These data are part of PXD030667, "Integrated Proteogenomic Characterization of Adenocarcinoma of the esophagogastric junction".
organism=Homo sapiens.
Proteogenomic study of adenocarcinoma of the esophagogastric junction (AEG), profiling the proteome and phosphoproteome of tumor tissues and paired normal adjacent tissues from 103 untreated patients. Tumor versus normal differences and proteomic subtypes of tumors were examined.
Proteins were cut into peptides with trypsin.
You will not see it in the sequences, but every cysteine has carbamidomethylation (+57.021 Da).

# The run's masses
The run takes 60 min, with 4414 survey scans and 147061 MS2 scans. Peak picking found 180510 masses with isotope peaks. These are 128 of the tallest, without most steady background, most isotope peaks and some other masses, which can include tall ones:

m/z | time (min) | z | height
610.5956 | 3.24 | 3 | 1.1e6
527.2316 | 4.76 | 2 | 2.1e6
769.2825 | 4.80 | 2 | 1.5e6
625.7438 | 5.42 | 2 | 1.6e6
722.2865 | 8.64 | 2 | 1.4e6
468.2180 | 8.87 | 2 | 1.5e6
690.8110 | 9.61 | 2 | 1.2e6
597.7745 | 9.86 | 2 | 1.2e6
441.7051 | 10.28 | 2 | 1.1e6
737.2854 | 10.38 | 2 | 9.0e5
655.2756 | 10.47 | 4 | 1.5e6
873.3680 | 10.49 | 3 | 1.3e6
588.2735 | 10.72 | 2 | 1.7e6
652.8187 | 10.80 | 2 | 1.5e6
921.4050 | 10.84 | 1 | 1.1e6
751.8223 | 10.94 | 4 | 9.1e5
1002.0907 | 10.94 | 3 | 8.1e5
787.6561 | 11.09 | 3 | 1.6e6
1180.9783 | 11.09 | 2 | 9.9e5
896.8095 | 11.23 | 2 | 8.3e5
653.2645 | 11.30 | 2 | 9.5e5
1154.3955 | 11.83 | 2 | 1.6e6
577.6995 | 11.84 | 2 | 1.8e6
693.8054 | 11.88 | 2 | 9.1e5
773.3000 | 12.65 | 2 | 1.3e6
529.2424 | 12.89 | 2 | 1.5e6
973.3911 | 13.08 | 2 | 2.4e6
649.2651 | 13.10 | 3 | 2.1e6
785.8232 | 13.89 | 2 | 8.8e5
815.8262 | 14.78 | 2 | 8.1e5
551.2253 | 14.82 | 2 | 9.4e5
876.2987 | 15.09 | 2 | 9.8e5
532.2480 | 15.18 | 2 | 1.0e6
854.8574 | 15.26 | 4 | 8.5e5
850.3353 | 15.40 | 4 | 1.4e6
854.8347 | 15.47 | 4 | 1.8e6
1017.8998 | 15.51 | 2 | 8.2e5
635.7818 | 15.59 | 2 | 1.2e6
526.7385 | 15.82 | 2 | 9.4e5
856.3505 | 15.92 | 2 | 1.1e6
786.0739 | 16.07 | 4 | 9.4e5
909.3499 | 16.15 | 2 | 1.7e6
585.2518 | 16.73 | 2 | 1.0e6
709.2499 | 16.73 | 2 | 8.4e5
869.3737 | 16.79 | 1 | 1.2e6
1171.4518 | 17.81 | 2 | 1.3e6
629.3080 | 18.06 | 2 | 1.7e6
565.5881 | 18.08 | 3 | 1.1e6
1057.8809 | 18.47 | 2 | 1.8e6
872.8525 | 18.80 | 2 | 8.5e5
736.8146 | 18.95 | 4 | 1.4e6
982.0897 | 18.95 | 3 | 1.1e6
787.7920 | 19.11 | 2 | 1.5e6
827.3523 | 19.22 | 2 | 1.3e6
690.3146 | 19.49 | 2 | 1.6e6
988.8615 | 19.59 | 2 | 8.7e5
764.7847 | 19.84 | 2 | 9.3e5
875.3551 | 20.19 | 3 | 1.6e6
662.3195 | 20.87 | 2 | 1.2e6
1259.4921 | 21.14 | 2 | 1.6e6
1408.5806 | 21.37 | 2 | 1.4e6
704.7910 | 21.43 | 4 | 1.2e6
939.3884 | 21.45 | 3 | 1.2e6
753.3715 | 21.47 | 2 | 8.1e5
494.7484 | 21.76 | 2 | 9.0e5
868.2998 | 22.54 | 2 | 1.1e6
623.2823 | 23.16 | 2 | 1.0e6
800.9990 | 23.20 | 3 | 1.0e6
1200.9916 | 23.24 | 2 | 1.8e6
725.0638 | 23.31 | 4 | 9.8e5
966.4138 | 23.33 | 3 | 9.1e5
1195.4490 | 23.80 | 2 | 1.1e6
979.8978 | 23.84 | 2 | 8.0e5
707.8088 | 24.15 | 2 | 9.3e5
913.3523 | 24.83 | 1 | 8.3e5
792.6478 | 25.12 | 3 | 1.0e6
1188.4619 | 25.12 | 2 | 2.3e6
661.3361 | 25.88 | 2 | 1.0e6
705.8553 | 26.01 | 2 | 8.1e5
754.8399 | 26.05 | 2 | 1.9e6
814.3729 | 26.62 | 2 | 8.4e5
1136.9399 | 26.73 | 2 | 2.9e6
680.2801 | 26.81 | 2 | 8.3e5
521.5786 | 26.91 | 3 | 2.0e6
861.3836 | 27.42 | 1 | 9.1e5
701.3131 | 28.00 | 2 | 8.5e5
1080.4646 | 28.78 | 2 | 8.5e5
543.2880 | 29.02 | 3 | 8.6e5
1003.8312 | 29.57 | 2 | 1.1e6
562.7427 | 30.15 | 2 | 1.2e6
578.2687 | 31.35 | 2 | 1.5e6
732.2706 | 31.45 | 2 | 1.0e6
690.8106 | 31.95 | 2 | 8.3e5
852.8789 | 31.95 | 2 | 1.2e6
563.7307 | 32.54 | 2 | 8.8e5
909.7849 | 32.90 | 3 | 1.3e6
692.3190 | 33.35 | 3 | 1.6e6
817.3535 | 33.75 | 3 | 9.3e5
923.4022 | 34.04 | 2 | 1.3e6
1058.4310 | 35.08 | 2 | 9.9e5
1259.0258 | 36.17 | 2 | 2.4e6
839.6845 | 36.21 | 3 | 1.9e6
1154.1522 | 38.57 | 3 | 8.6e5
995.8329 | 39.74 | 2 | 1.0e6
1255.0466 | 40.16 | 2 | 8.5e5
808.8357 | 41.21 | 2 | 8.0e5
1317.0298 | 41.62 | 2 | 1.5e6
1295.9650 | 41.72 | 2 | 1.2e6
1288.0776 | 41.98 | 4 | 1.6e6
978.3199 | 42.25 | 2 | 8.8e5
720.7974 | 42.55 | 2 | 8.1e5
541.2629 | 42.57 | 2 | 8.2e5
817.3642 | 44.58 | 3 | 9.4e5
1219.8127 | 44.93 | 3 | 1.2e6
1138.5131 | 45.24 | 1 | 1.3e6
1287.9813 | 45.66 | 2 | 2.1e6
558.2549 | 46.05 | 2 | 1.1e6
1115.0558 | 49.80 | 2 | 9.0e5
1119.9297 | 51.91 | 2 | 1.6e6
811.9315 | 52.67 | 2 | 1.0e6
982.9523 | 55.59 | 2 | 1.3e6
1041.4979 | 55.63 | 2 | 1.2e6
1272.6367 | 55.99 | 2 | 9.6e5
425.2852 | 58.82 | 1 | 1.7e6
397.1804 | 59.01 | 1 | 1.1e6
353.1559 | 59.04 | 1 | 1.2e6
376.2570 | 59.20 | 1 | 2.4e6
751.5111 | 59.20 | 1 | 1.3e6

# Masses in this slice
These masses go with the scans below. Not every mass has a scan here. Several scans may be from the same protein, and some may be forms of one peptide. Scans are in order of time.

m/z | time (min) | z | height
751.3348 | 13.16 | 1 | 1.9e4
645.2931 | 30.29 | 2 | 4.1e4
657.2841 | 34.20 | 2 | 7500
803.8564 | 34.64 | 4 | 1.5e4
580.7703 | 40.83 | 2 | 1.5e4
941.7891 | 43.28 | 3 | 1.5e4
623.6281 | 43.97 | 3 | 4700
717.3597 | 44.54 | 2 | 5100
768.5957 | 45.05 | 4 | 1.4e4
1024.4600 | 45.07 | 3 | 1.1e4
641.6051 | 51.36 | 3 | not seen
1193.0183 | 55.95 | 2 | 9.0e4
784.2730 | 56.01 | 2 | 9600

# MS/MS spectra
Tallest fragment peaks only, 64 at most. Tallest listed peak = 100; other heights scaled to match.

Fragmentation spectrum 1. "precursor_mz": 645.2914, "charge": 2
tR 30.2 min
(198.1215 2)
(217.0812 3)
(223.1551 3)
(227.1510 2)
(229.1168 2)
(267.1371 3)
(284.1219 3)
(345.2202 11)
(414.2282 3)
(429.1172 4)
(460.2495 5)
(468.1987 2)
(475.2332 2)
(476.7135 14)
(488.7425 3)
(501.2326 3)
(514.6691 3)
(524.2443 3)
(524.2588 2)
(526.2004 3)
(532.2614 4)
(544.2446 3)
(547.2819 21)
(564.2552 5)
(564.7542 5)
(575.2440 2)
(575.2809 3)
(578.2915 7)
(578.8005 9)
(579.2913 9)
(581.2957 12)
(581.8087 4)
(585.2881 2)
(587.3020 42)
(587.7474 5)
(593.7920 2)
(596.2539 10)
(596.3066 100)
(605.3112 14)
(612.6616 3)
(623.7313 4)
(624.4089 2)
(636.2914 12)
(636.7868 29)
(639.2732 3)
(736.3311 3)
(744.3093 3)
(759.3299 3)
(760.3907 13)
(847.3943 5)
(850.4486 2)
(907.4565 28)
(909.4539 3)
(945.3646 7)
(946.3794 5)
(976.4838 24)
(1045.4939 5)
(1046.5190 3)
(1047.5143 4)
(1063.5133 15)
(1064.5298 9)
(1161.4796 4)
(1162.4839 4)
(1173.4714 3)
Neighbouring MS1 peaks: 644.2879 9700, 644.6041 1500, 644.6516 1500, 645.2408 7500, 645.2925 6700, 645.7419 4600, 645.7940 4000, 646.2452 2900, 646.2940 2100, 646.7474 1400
Candidate: KSS(+79.97)FNVSDVAR
Certainty: confident, 98%
Fragment annotation:
- 198.1215: b(2)-H2O
- 345.2202: y(3)
- 429.1172: internal S(+79.97)FN
- 460.2495: y(4)
- 488.7425: y(9)-H3PO4^2
- 532.2614: y(10)-H3PO4^2
- 547.2819: y(5)
- 596.3066: p-H3PO4^2
- 636.2914: p-H2O^2
- 636.7868: p-NH3^2
- 760.3907: y(7)
- 847.3943: b(8)-H3PO4
- 907.4565: y(8)
- 945.3646: b(8)
- 976.4838: y(9)-H3PO4
- 1063.5133: y(10)-H3PO4
- 1161.4796: y(10)
- 1162.4839: y(10) 13C

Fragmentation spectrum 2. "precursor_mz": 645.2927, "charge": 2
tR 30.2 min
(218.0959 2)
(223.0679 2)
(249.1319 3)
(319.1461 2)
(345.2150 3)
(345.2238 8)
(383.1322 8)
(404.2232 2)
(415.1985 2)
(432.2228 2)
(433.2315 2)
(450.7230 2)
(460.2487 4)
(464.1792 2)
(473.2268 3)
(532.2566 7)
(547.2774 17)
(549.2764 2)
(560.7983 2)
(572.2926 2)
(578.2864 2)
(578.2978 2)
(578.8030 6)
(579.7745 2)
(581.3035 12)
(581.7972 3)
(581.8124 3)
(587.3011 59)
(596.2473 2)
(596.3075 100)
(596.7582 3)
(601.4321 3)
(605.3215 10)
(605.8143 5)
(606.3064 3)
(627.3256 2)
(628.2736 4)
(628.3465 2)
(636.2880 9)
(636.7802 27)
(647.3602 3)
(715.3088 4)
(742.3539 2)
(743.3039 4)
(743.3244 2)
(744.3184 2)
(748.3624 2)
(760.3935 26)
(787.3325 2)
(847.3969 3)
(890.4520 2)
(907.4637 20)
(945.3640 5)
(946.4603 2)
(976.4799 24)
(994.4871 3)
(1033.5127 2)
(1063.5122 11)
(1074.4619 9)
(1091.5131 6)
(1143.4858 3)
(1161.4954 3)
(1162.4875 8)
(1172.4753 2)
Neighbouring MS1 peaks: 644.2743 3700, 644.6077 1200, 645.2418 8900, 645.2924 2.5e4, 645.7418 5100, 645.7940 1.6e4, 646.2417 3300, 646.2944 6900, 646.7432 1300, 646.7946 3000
The same precursor as scan 1 and at about the same time. Shared peaks include scan 1's b(8), y(3), y(4), y(5), y(7), y(8) and y(10).
Candidate: KSS(+79.97)FNVSDVAR
Certainty: probable, 95%
Fragment annotation:
- 345.2238: y(3)
- 383.1322: b(3)
- 432.2228: b(4)-H3PO4
- 460.2487: y(4)
- 464.1792: b(8)-H2O^2
- 532.2566: y(10)-H3PO4^2
- 547.2774: y(5)
- 596.3075: p-H3PO4^2
- 628.3465: y(6)-H2O
- 636.2880: p-H2O^2
- 636.7802: p-NH3^2
- 743.3039: b(6)
- 760.3935: y(7)
- 847.3969: b(8)-H3PO4
- 890.4520: y(8)-NH3
- 907.4637: y(8)
- 945.3640: b(8)
- 946.4603: b(9)-H3PO4
- 976.4799: y(9)-H3PO4
- 1063.5122: y(10)-H3PO4
- 1074.4619: y(9)
- 1143.4858: y(10)-H2O
- 1161.4954: y(10)

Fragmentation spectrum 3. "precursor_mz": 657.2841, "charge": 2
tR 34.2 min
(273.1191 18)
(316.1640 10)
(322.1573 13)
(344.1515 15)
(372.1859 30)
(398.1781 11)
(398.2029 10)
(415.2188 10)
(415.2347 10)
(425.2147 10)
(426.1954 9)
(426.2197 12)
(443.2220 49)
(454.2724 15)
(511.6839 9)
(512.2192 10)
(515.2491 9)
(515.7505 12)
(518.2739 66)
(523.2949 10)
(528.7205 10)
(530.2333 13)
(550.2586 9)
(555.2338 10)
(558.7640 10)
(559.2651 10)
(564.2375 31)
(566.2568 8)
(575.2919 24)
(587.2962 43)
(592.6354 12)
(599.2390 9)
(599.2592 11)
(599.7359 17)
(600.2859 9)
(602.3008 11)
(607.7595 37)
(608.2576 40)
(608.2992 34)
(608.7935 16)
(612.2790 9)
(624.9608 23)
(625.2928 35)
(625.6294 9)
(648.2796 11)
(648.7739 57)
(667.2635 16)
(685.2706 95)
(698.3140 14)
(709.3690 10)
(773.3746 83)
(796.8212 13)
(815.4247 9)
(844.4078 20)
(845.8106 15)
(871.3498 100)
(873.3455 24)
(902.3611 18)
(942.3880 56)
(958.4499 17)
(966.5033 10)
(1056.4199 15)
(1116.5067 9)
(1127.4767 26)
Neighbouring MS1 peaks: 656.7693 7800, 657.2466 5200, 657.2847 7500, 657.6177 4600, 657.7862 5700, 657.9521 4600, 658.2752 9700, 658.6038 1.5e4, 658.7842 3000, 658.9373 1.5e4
Candidate: VSANAWS(+79.97)PVM(+15.99)R
Certainty: confident, 99%
Fragment annotation:
- 273.1191: internal SAN
- 322.1573: y(2)
- 372.1859: b(4)
- 425.2147: b(5)-H2O
- 426.1954: b(5)-NH3
- 443.2220: b(5)
- 454.2724: y(4)-CH4SO
- 515.2491: y(9)-H3PO4^2
- 518.2739: y(4)
- 528.7205: y(8)^2
- 555.2338: y(9)-H2O^2
- 558.7640: y(10)-H3PO4^2
- 559.2651: y(10)-H3PO4^2 13C
- 564.2375: y(9)^2
- 587.2962: y(5)-H3PO4
- 599.2390: y(10)-NH3^2
- 607.7595: y(10)^2
- 608.2576: y(10)^2 13C
- 608.2992: p-H3PO4^2
- 612.2790: b(6)-NH3
- 625.2928: p-CH4SO^2
- 648.2796: p-H2O^2
- 648.7739: p-NH3^2
- 667.2635: y(5)-H2O
- 685.2706: y(5)
- 698.3140: b(7)-H3PO4
- 773.3746: y(6)-H3PO4
- 844.4078: y(7)-H3PO4
- 871.3498: y(6)
- 942.3880: y(7)
- 958.4499: y(8)-H3PO4
- 1056.4199: y(8)
- 1116.5067: y(10)-H3PO4
- 1127.4767: y(9)

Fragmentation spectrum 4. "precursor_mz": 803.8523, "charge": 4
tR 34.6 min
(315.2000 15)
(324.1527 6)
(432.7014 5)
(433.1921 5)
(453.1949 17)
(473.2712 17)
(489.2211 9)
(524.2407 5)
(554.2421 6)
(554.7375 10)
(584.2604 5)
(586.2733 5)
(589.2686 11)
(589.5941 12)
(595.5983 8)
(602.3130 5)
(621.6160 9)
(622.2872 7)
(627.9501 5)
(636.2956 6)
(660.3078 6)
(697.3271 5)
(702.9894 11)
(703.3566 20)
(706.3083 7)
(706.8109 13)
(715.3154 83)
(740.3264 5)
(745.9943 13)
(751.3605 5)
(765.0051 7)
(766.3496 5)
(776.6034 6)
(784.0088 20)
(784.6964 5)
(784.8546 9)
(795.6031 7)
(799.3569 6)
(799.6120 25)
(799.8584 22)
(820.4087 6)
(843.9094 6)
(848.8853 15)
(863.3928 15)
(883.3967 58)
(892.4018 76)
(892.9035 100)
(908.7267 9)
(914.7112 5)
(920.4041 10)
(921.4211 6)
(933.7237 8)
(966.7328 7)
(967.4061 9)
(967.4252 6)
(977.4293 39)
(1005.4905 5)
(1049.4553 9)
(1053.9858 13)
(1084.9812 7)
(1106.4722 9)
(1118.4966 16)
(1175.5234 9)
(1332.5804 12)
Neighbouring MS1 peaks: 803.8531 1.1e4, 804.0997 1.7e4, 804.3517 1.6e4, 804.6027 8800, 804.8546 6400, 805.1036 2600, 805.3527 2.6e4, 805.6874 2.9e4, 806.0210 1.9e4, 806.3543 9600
Candidate: KS(+79.97)SFNVSDVARPEAAGSPPEEGGCTEGTPAK
Certainty: unlikely, 30%
Also possible: KSS(+79.97)FNVSDVARPEAAGSPPEEGGCTEGTPAK [unlikely, 30%]; KSSFNVS(+79.97)DVARPEAAGSPPEEGGCTEGTPAK [unlikely, 25%]
Too few site-determining ions to place the modification firmly.
Fragment annotation for the leading candidate:
- 315.2000: y(3)
- 324.1527: internal PPE
- 453.1949: internal PPEE
- 473.2712: y(5)
- 489.2211: y(10)^2
- 602.3130: y(6)
- 636.2956: b(11)^2
- 702.9894: b(20)^3
- 703.3566: y(7)
- 706.3083: y(14)-H2O^2
- 706.8109: y(14)-NH3^2
- 715.3154: y(14)^2
- 740.3264: b(13)-H2O^2
- 745.9943: b(21)^3
- 765.0051: b(22)^3
- 784.0088: b(23)^3
- 784.8546: b(14)^2
- 799.3569: p-H2O^4
- 799.6120: p-NH3^4
- 799.8584: p-NH3^4 13C
- 848.8853: b(16)^2
- 863.3928: y(8)
- 883.3967: b(17)-H2O^2
- 892.4018: b(17)^2
- 892.9035: b(17)^2 13C
- 920.4041: y(9)
- 966.7328: b(28)^3
- 977.4293: y(10)
- 1053.9858: b(20)^2
- 1084.9812: y(22)^2
- 1106.4722: y(11)
- 1118.4966: b(21)^2
- 1175.5234: b(23)^2
- 1332.5804: y(13)

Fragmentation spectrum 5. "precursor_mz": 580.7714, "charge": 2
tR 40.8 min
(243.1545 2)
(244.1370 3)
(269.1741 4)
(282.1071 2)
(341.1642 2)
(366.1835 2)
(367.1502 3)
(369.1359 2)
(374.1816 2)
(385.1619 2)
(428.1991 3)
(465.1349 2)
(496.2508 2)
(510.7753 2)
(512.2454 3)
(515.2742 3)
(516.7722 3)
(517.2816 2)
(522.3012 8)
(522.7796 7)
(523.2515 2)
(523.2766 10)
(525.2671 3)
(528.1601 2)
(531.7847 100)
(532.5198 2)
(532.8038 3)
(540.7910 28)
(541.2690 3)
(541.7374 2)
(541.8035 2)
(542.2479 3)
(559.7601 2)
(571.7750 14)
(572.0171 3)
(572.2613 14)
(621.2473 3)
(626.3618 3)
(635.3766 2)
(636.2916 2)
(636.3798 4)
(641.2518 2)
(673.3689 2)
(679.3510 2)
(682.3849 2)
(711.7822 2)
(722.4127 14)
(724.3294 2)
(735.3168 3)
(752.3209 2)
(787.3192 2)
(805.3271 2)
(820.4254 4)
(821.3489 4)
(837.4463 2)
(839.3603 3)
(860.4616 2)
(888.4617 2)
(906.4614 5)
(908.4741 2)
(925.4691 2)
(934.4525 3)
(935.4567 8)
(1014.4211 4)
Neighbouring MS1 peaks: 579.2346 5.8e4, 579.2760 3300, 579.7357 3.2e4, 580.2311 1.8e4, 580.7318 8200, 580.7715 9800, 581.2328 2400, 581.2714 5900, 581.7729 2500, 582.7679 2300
Candidate: RS(+79.97)DSLLSFR
Certainty: confident, 98%
Fragment annotation:
- 522.3012: y(4)
- 531.7847: p-H3PO4^2
- 541.2690: b(5)-H3PO4
- 571.7750: p-H2O^2
- 572.2613: p-NH3^2
- 621.2473: b(5)-H2O
- 635.3766: y(5)
- 722.4127: y(6)
- 724.3294: a(6)
- 735.3168: b(6)-NH3
- 752.3209: b(6)
- 820.4254: y(7)-NH3
- 821.3489: b(7)-H2O
- 837.4463: y(7)
- 839.3603: b(7)
- 888.4617: b(8)-H3PO4
- 906.4614: y(8)-H3PO4

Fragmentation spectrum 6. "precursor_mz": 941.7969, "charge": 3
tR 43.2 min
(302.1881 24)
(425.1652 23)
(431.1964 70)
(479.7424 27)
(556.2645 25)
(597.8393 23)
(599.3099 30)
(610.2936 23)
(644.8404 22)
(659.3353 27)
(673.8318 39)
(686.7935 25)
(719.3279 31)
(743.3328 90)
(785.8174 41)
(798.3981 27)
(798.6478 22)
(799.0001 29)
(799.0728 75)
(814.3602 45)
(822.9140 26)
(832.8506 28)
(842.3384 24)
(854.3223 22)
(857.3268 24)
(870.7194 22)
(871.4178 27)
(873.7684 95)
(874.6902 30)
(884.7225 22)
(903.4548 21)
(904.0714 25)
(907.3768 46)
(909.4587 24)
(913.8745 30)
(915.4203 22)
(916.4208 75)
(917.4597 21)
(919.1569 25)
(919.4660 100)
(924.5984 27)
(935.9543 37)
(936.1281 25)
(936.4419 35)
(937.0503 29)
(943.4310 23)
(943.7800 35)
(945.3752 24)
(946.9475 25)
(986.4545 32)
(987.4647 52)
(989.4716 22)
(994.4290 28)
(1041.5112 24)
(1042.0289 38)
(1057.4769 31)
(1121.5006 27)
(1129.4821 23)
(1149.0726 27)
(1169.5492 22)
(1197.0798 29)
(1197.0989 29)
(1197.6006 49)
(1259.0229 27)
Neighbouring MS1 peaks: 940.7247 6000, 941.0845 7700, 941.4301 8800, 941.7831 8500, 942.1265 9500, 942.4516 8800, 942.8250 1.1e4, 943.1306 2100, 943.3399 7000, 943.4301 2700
Candidate: GFPEPSQATAPPPTVPTRPS(+79.97)PGAIQSR
Certainty: possible, 40%
Also possible: GFPEPSQATAPPPTVPTRPSPGAIQS(+79.97)R [unlikely, 15%]
Too few site-determining ions to place the modification firmly.
Fragment annotation for the leading candidate:
- 431.1964: b(4)
- 673.8318: y(12)^2
- 743.3328: b(7)
- 873.7684: y(25)^3
- 915.4203: b(9)
- 919.4660: y(17)^2
- 936.1281: p-NH3^3
- 986.4545: b(10)
- 1197.0989: y(23)^2
- 1197.6006: y(23)^2 13C

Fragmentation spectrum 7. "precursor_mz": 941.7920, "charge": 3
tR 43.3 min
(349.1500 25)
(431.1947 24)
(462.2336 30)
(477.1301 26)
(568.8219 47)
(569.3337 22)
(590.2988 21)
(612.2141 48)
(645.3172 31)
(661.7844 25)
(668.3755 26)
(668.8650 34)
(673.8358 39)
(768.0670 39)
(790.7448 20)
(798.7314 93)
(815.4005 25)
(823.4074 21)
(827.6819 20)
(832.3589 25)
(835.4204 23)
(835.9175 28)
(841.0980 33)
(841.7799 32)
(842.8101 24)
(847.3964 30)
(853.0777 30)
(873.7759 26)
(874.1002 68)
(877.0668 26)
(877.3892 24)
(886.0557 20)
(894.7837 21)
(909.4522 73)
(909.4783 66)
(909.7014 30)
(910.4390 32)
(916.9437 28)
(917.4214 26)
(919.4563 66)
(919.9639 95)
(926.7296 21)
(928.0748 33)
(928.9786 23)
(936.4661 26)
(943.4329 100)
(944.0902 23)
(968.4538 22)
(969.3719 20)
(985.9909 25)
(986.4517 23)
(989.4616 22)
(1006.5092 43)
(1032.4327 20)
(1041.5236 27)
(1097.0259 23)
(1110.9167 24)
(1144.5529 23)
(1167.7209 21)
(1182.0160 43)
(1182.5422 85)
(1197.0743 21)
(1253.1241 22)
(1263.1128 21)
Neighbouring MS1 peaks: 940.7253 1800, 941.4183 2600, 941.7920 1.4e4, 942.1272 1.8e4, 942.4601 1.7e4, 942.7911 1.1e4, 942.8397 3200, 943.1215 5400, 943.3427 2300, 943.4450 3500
Candidate: GFPEPSQATAPPPTVPTRPS(+79.97)PGAIQSR
Certainty: possible, 40%
Also possible: GFPEPSQATAPPPTVPTRPSPGAIQS(+79.97)R [unlikely, 15%]
Too few site-determining ions to place the modification firmly.
Fragment annotation for the leading candidate:
- 431.1947: b(4)
- 673.8358: y(12)^2
- 873.7759: y(25)^3
- 877.3892: y(8)-H2O
- 968.4538: b(10)-H2O
- 986.4517: b(10)
- 1097.0259: b(21)^2
- 1253.1241: y(24)-NH3^2

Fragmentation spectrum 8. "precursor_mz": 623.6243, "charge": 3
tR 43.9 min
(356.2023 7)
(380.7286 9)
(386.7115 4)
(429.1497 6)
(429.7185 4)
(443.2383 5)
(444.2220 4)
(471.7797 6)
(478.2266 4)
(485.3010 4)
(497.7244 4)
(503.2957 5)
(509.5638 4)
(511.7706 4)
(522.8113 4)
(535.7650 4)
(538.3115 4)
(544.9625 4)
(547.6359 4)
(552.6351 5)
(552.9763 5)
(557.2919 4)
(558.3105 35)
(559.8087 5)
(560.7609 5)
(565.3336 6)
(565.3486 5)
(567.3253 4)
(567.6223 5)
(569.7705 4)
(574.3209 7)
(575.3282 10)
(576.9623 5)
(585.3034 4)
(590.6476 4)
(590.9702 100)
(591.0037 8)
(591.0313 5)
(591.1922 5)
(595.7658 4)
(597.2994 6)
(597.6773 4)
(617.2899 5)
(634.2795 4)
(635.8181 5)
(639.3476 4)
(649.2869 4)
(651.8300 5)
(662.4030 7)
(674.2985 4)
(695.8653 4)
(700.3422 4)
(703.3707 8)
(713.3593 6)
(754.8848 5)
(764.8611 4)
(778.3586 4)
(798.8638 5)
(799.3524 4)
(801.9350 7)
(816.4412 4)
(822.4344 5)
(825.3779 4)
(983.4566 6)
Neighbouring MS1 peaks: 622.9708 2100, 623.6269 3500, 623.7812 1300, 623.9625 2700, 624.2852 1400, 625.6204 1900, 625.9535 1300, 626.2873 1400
Candidate: AAGRLS(+79.97)IHS(+79.97)LEAQSLR
Certainty: confident, 99%
Fragment annotation:
- 356.2023: b(4)
- 443.2383: y(8)-H3PO4^2
- 478.2266: b(9)-H3PO4^2
- 503.2957: y(4)
- 511.7706: y(9)-H3PO4^2
- 538.3115: b(6)-H3PO4
- 560.7609: y(9)^2
- 574.3209: y(5)
- 590.9702: p-H3PO4^3
- 703.3707: y(6)
- 816.4412: y(7)
- 983.4566: y(8)

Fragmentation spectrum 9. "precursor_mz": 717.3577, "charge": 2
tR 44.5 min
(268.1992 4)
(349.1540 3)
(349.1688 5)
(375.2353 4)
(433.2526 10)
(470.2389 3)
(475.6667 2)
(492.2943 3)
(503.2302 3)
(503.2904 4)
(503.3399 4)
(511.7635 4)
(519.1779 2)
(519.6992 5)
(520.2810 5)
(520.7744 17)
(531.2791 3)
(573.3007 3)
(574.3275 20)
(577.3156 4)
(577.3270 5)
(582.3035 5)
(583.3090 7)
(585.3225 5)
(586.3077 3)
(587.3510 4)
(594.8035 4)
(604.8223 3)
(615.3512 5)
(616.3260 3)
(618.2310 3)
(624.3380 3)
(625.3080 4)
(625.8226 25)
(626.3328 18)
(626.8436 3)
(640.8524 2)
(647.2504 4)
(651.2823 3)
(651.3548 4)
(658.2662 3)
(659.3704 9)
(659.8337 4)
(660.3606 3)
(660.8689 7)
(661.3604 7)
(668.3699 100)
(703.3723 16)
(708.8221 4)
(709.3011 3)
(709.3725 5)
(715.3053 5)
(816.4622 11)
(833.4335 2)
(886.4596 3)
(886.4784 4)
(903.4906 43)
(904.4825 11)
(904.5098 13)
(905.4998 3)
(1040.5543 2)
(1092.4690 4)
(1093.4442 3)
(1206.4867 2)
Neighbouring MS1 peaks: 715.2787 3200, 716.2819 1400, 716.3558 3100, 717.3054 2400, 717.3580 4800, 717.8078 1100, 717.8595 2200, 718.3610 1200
Compared with scan 8, the neutral mass is about 435.15 Da lighter. The peaks in common include scan 8's y(4), y(5) and y(6).
Candidate: LS(+79.97)IHSLEAQSLR
Certainty: confident, 99%
Fragment annotation:
- 375.2353: y(3)
- 433.2526: b(4)-H3PO4
- 503.2904: y(4)
- 511.7635: y(9)-H2O^2
- 520.2810: b(5)-H3PO4
- 520.7744: y(9)^2
- 574.3275: y(5)
- 577.3156: y(10)^2
- 668.3699: p-H3PO4^2
- 703.3723: y(6)
- 816.4622: y(7)
- 886.4596: y(8)-NH3
- 903.4906: y(8)
- 1040.5543: y(9)

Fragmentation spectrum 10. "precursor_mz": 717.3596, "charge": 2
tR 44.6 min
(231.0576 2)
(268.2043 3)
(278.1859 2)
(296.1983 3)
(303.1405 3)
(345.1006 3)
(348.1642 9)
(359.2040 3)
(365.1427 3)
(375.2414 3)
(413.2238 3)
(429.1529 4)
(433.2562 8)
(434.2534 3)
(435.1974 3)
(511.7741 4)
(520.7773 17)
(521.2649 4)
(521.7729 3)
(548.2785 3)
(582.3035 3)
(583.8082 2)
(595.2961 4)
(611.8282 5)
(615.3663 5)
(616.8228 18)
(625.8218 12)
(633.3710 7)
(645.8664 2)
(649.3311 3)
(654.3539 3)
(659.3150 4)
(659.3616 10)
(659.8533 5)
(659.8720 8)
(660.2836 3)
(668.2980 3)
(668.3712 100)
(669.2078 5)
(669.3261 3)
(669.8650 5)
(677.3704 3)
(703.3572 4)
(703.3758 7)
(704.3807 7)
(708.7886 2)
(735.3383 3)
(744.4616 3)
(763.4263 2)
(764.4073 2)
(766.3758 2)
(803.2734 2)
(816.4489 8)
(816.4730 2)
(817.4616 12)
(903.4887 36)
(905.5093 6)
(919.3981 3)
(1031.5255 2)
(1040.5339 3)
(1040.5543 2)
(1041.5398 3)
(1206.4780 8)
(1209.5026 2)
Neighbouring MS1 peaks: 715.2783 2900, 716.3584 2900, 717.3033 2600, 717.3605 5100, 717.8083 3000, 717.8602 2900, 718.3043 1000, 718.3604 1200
The same precursor as scan 9 and at about the same time. Shared peaks include that scan's y(3), y(6), y(7), y(8), y(9) and y(9)^2.
Candidate: LS(+79.97)IHSLEAQSLR
Certainty: confident, 99%
Fragment annotation:
- 296.1983: b(3)-H3PO4
- 375.2414: y(3)
- 433.2562: b(4)-H3PO4
- 511.7741: y(9)-H2O^2
- 520.7773: y(9)^2
- 611.8282: y(11)-H3PO4^2
- 633.3710: b(6)-H3PO4
- 668.3712: p-H3PO4^2
- 703.3758: y(6)
- 816.4489: y(7)
- 903.4887: y(8)
- 1040.5543: y(9)

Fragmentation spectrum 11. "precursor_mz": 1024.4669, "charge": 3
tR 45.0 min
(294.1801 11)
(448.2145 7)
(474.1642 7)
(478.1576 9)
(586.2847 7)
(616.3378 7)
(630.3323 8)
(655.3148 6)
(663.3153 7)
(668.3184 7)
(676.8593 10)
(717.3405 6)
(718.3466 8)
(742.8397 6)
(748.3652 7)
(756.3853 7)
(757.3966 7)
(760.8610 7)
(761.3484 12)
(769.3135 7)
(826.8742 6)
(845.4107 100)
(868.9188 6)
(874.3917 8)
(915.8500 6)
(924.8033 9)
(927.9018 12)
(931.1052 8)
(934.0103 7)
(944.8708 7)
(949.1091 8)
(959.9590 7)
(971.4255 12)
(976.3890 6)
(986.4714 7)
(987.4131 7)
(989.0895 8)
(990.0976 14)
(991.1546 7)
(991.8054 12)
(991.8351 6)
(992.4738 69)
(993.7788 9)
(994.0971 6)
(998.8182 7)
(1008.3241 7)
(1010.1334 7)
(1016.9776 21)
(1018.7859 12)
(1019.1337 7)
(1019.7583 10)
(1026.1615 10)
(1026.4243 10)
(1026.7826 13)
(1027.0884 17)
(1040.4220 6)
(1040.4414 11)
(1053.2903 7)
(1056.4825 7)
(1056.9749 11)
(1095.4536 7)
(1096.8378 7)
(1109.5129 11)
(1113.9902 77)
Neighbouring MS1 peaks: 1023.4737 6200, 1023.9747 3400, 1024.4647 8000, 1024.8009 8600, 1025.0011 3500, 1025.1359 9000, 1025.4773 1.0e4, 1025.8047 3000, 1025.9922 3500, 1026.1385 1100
Candidate: GHQVHKS(+79.97)WPLSISDSDSGLDPGPGAGDFK
Certainty: probable, 85%
Fragment annotation:
- 294.1801: y(2)
- 448.2145: y(4)-H2O
- 676.8593: b(12)-H3PO4^2
- 717.3405: b(12)-NH3^2
- 748.3652: y(8)
- 756.3853: b(7)-H3PO4
- 826.8742: b(14)^2
- 845.4107: y(9)
- 927.9018: b(16)^2
- 971.4255: b(17)^2
- 991.8054: p-H3PO4^3
- 1018.7859: p-NH3^3
- 1040.4414: b(8)
- 1056.4825: b(19)^2
- 1056.9749: b(19)^2 13C
- 1109.5129: y(22)^2
- 1113.9902: b(20)^2

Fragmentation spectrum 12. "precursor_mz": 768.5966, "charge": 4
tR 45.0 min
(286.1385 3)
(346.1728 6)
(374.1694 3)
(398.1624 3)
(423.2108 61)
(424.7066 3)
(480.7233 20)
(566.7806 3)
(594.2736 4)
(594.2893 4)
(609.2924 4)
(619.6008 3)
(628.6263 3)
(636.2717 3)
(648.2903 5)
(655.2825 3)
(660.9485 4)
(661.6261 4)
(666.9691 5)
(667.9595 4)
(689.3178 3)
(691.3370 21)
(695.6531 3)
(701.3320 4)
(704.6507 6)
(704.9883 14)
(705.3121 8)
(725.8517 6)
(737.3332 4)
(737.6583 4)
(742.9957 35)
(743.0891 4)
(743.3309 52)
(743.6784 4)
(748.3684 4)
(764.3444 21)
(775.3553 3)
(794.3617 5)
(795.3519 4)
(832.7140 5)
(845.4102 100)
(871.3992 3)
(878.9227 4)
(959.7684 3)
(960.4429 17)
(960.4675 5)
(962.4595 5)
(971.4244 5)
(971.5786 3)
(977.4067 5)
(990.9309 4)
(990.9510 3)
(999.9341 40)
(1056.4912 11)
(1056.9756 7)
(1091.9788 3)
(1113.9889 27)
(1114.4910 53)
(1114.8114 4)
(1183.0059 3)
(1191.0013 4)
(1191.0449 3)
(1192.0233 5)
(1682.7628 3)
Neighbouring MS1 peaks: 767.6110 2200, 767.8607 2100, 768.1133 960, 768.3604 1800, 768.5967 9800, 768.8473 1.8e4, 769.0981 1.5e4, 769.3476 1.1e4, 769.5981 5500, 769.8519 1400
Same neutral mass as scan 11, at another charge and at about the same time. A modification may sit on another residue here, which would move the fragments between the two sites. The peaks in common include that scan's b(17)^2, b(19)^2, b(20)^2, y(8) and y(9).
Candidate: GHQVHKSWPLS(+79.97)ISDSDSGLDPGPGAGDFK
Certainty: possible, 55%
Also possible: GHQVHKS(+79.97)WPLSISDSDSGLDPGPGAGDFK [unlikely, 20%]; GHQVHKSWPLSIS(+79.97)DSDSGLDPGPGAGDFK [unlikely, 10%]
Too few site-determining ions to place the modification firmly.
Fragment annotation for the leading candidate:
- 286.1385: internal GLD
- 346.1728: y(7)^2
- 423.2108: y(9)^2
- 480.7233: y(10)^2
- 594.2893: y(6)
- 609.2924: y(13)^2
- 666.9691: b(18)^3
- 691.3370: y(7)
- 704.6507: b(19)^3
- 704.9883: b(19)^3 13C
- 725.8517: b(12)^2
- 742.9957: b(20)^3
- 743.3309: b(20)^3 13C
- 748.3684: y(8)
- 764.3444: p-NH3^4
- 775.3553: b(21)^3
- 794.3617: b(22)^3
- 845.4102: y(9)
- 878.9227: b(16)-H3PO4^2
- 959.7684: y(27)^3
- 960.4429: y(10)
- 960.4675: b(8)
- 971.4244: b(17)^2
- 990.9309: b(18)-H2O^2
- 999.9341: b(18)^2
- 1056.4912: b(19)^2
- 1113.9889: b(20)^2
- 1114.4910: b(20)^2 13C
- 1191.0449: b(22)^2

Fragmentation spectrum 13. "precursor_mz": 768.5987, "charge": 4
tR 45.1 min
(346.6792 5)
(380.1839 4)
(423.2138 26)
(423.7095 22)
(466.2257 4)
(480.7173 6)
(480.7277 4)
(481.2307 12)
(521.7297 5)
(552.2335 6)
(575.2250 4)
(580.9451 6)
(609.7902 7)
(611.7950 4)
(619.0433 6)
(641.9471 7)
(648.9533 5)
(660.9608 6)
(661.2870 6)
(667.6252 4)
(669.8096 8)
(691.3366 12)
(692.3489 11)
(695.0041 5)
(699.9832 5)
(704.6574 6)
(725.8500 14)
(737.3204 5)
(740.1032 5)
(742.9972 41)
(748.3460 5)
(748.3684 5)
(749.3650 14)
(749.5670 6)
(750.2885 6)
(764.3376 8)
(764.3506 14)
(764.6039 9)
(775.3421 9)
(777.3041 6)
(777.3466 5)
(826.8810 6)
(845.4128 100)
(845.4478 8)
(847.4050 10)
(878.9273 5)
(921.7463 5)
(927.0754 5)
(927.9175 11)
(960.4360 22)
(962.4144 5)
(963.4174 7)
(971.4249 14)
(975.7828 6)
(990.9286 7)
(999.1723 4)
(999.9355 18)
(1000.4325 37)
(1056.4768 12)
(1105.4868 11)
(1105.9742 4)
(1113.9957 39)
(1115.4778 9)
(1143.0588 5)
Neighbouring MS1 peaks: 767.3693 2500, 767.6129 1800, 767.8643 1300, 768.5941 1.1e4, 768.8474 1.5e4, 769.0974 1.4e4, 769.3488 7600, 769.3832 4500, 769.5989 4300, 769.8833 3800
The same neutral mass as scan 11, at another charge and at about the same time. The peaks in common include scan 11's b(14)^2, b(16)^2, b(17)^2, b(19)^2, b(20)^2, y(8) and y(9).
Candidate: GHQVHKS(+79.97)WPLSISDSDSGLDPGPGAGDFK
Certainty: probable, 85%
Also possible: GHQVHKSWPLS(+79.97)ISDSDSGLDPGPGAGDFK [unlikely, 5%]
Too few site-determining ions to place the modification firmly.
Fragment annotation for the leading candidate:
- 423.2138: y(9)^2
- 466.2257: y(4)
- 480.7277: y(10)^2
- 691.3366: y(7)
- 704.6574: b(19)^3
- 725.8500: b(12)^2
- 742.9972: b(20)^3
- 748.3684: y(8)
- 764.3506: p-NH3^4
- 764.6039: p-NH3^4 13C
- 775.3421: b(21)^3
- 826.8810: b(14)^2
- 845.4128: y(9)
- 878.9273: b(16)-H3PO4^2
- 927.9175: b(16)^2
- 960.4360: y(10)
- 962.4144: b(17)-H2O^2
- 971.4249: b(17)^2
- 975.7828: b(28)^3
- 990.9286: b(18)-H2O^2
- 999.9355: b(18)^2
- 1000.4325: b(18)^2 13C
- 1056.4768: b(19)^2
- 1105.4868: b(20)-NH3^2
- 1113.9957: b(20)^2

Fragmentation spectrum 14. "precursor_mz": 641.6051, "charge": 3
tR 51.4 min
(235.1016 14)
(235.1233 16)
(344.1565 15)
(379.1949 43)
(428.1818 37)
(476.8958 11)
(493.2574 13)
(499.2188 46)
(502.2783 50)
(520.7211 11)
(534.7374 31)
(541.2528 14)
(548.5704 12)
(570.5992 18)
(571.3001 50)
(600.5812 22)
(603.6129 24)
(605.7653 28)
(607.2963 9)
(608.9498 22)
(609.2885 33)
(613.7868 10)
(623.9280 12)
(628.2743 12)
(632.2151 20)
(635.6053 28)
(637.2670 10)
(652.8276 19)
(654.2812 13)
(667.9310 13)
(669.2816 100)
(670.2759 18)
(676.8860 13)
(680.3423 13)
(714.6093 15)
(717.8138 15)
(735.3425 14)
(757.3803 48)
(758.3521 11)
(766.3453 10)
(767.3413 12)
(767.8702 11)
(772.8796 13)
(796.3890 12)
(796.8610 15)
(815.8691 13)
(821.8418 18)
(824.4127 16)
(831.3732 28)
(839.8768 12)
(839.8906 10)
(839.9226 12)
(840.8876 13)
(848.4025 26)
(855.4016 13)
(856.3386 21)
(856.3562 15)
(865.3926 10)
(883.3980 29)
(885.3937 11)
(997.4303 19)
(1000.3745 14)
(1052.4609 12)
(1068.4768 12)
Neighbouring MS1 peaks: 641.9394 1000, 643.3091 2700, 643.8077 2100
Candidate: DFEPHVSANAWS(+79.97)PVMR
Certainty: confident, 99%
Fragment annotation:
- 344.1565: internal SANA
- 379.1949: y(6)-H3PO4^2
- 428.1818: y(6)^2
- 499.2188: b(9)^2
- 502.2783: y(4)
- 520.7211: y(8)^2
- 534.7374: b(10)^2
- 571.3001: y(5)-H3PO4
- 608.9498: p-H3PO4^3
- 609.2885: p-H3PO4^3 13C
- 635.6053: p-H2O^3
- 669.2816: y(5)
- 717.8138: y(12)^2
- 757.3803: y(6)-H3PO4
- 766.3453: y(13)^2
- 855.4016: y(15)-H3PO4^2
- 865.3926: b(8)-H2O
- 883.3980: b(8)
- 997.4303: b(9)
- 1068.4768: b(10)

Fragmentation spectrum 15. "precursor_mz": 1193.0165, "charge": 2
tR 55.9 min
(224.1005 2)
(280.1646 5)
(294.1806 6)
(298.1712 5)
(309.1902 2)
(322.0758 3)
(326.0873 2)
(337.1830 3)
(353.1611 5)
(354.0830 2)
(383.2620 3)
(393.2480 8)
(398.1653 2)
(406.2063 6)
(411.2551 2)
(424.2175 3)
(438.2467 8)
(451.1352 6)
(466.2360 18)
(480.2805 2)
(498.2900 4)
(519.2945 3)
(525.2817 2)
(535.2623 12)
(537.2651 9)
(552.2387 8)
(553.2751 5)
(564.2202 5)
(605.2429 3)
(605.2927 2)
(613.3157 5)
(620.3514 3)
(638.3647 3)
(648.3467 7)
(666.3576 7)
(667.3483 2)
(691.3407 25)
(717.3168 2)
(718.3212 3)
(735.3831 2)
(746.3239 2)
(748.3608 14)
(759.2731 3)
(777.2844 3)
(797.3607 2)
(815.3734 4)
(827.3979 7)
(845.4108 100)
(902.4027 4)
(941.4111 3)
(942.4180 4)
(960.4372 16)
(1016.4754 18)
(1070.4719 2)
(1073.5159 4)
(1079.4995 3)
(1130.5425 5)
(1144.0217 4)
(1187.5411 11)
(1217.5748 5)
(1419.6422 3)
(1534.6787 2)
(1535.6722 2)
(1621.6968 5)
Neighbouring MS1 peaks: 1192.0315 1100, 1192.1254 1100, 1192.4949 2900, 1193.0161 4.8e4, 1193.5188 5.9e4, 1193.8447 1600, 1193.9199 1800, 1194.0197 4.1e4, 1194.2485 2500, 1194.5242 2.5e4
Relative to scan 13, the neutral mass is about 686.35 Da lighter. Recurring here: that scan's y(4), y(7), y(8), y(9) and y(10).
Candidate: S(+79.97)WPLSISDSDSGLDPGPGAGDFK
Certainty: confident, 99%
Fragment annotation:
- 294.1806: y(2)
- 326.0873: a(2)
- 353.1611: b(3)-H3PO4
- 354.0830: b(2)
- 398.1653: internal PGAGD
- 451.1352: b(3)
- 466.2360: y(4)
- 498.2900: internal PLSIS
- 537.2651: y(5)
- 553.2751: b(5)-H3PO4
- 564.2202: b(4)
- 613.3157: internal PLSISD
- 666.3576: b(6)-H3PO4
- 691.3407: y(7)
- 746.3239: b(6)-H2O
- 748.3608: y(8)
- 827.3979: y(9)-H2O
- 845.4108: y(9)
- 902.4027: y(19)-H2O^2
- 942.4180: y(10)-H2O
- 960.4372: y(10)
- 1016.4754: y(21)^2
- 1070.4719: b(10)-H3PO4
- 1073.5159: y(11)
- 1130.5425: y(12)
- 1144.0217: p-H3PO4^2
- 1217.5748: y(13)
- 1419.6422: y(15)
- 1534.6787: y(16)
- 1535.6722: y(16) 13C
- 1621.6968: y(17)

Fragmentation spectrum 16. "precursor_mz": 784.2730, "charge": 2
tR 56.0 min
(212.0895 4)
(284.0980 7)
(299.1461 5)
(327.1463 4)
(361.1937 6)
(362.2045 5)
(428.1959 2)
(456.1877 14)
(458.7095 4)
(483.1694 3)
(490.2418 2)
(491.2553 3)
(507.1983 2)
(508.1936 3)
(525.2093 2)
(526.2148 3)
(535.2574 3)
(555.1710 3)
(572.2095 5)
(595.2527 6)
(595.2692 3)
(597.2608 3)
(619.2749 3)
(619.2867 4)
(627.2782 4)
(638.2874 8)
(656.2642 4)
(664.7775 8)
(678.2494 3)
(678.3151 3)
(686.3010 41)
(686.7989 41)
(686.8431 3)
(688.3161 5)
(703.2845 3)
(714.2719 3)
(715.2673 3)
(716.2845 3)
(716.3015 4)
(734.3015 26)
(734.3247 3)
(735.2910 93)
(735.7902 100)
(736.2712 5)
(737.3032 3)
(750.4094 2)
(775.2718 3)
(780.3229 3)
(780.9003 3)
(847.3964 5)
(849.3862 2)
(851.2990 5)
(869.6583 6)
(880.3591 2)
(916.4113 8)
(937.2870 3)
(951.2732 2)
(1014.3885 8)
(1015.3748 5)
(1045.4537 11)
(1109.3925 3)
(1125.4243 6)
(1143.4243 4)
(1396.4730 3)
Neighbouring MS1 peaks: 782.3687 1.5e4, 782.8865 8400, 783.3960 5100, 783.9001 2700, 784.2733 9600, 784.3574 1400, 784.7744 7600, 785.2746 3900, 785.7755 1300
Candidate: AS(+79.97)WES(+79.97)LDEEWR
Certainty: confident, 99%
Fragment annotation:
- 327.1463: b(3)-H3PO4
- 361.1937: y(2)
- 456.1877: b(4)-H3PO4
- 458.7095: y(7)-H3PO4^2
- 490.2418: y(3)
- 619.2867: y(4)
- 656.2642: y(9)-H2O^2
- 716.3015: y(5)-H2O
- 734.3015: y(5)
- 735.2910: p-H3PO4^2
- 735.7902: p-H3PO4^2 13C
- 736.2712: b(6)-H3PO4
- 775.2718: p-H2O^2
- 847.3964: y(6)
- 851.2990: b(7)-H3PO4
- 916.4113: y(7)-H3PO4
- 1014.3885: y(7)
- 1045.4537: y(8)-H3PO4
- 1109.3925: b(9)-H3PO4
- 1125.4243: y(8)-H2O
- 1143.4243: y(8)

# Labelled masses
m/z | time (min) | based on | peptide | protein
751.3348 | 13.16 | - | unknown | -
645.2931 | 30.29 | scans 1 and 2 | KSS(+79.97)FNVSDVAR | ARHGAP45
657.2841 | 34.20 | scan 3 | VSANAWS(+79.97)PVM(+15.99)R | ARHGAP45
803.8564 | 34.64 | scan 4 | KS(+79.97)SFNVSDVARPEAAGSPPEEGGCTEGTPAK (site uncertain) | ARHGAP45
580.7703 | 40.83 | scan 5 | RS(+79.97)DSLLSFR | CDC42EP1
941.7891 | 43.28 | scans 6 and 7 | GFPEPSQATAPPPTVPTRPS(+79.97)PGAIQSR (only a guess) | NOXO1, if the peptide is right
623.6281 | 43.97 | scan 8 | AAGRLS(+79.97)IHS(+79.97)LEAQSLR | NOXO1
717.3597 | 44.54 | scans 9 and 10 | LS(+79.97)IHSLEAQSLR | NOXO1
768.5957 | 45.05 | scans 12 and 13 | GHQVHKS(+79.97)WPLSISDSDSGLDPGPGAGDFK (site uncertain) | ARHGAP45
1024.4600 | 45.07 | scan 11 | GHQVHKS(+79.97)WPLSISDSDSGLDPGPGAGDFK | ARHGAP45
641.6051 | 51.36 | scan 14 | DFEPHVSANAWS(+79.97)PVMR | ARHGAP45
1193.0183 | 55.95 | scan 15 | S(+79.97)WPLSISDSDSGLDPGPGAGDFK | ARHGAP45
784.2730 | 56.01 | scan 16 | AS(+79.97)WES(+79.97)LDEEWR | CDC42EP1

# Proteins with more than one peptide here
- Scans 1, 2, 3, 4, 11, 12, 13, 14 and 15: 6 peptides of Rho GTPase-activating protein 45 (ARHGAP45, Q92619). These scans cover residues 558-573, 576-606 and 613-641 of its 1136 residues.
- Scans 5 and 16: 2 peptides of Cdc42 effector protein 1 (CDC42EP1, Q00587). These scans cover residues 189-197 and 349-359 of its 391 residues.
- Scans 8, 9 and 10: 2 peptides of NADPH oxidase organizer 1 (NOXO1, Q8NFA2). These scans cover residues 154-169 of its 376 residues. Scans 6 and 7 may belong here too.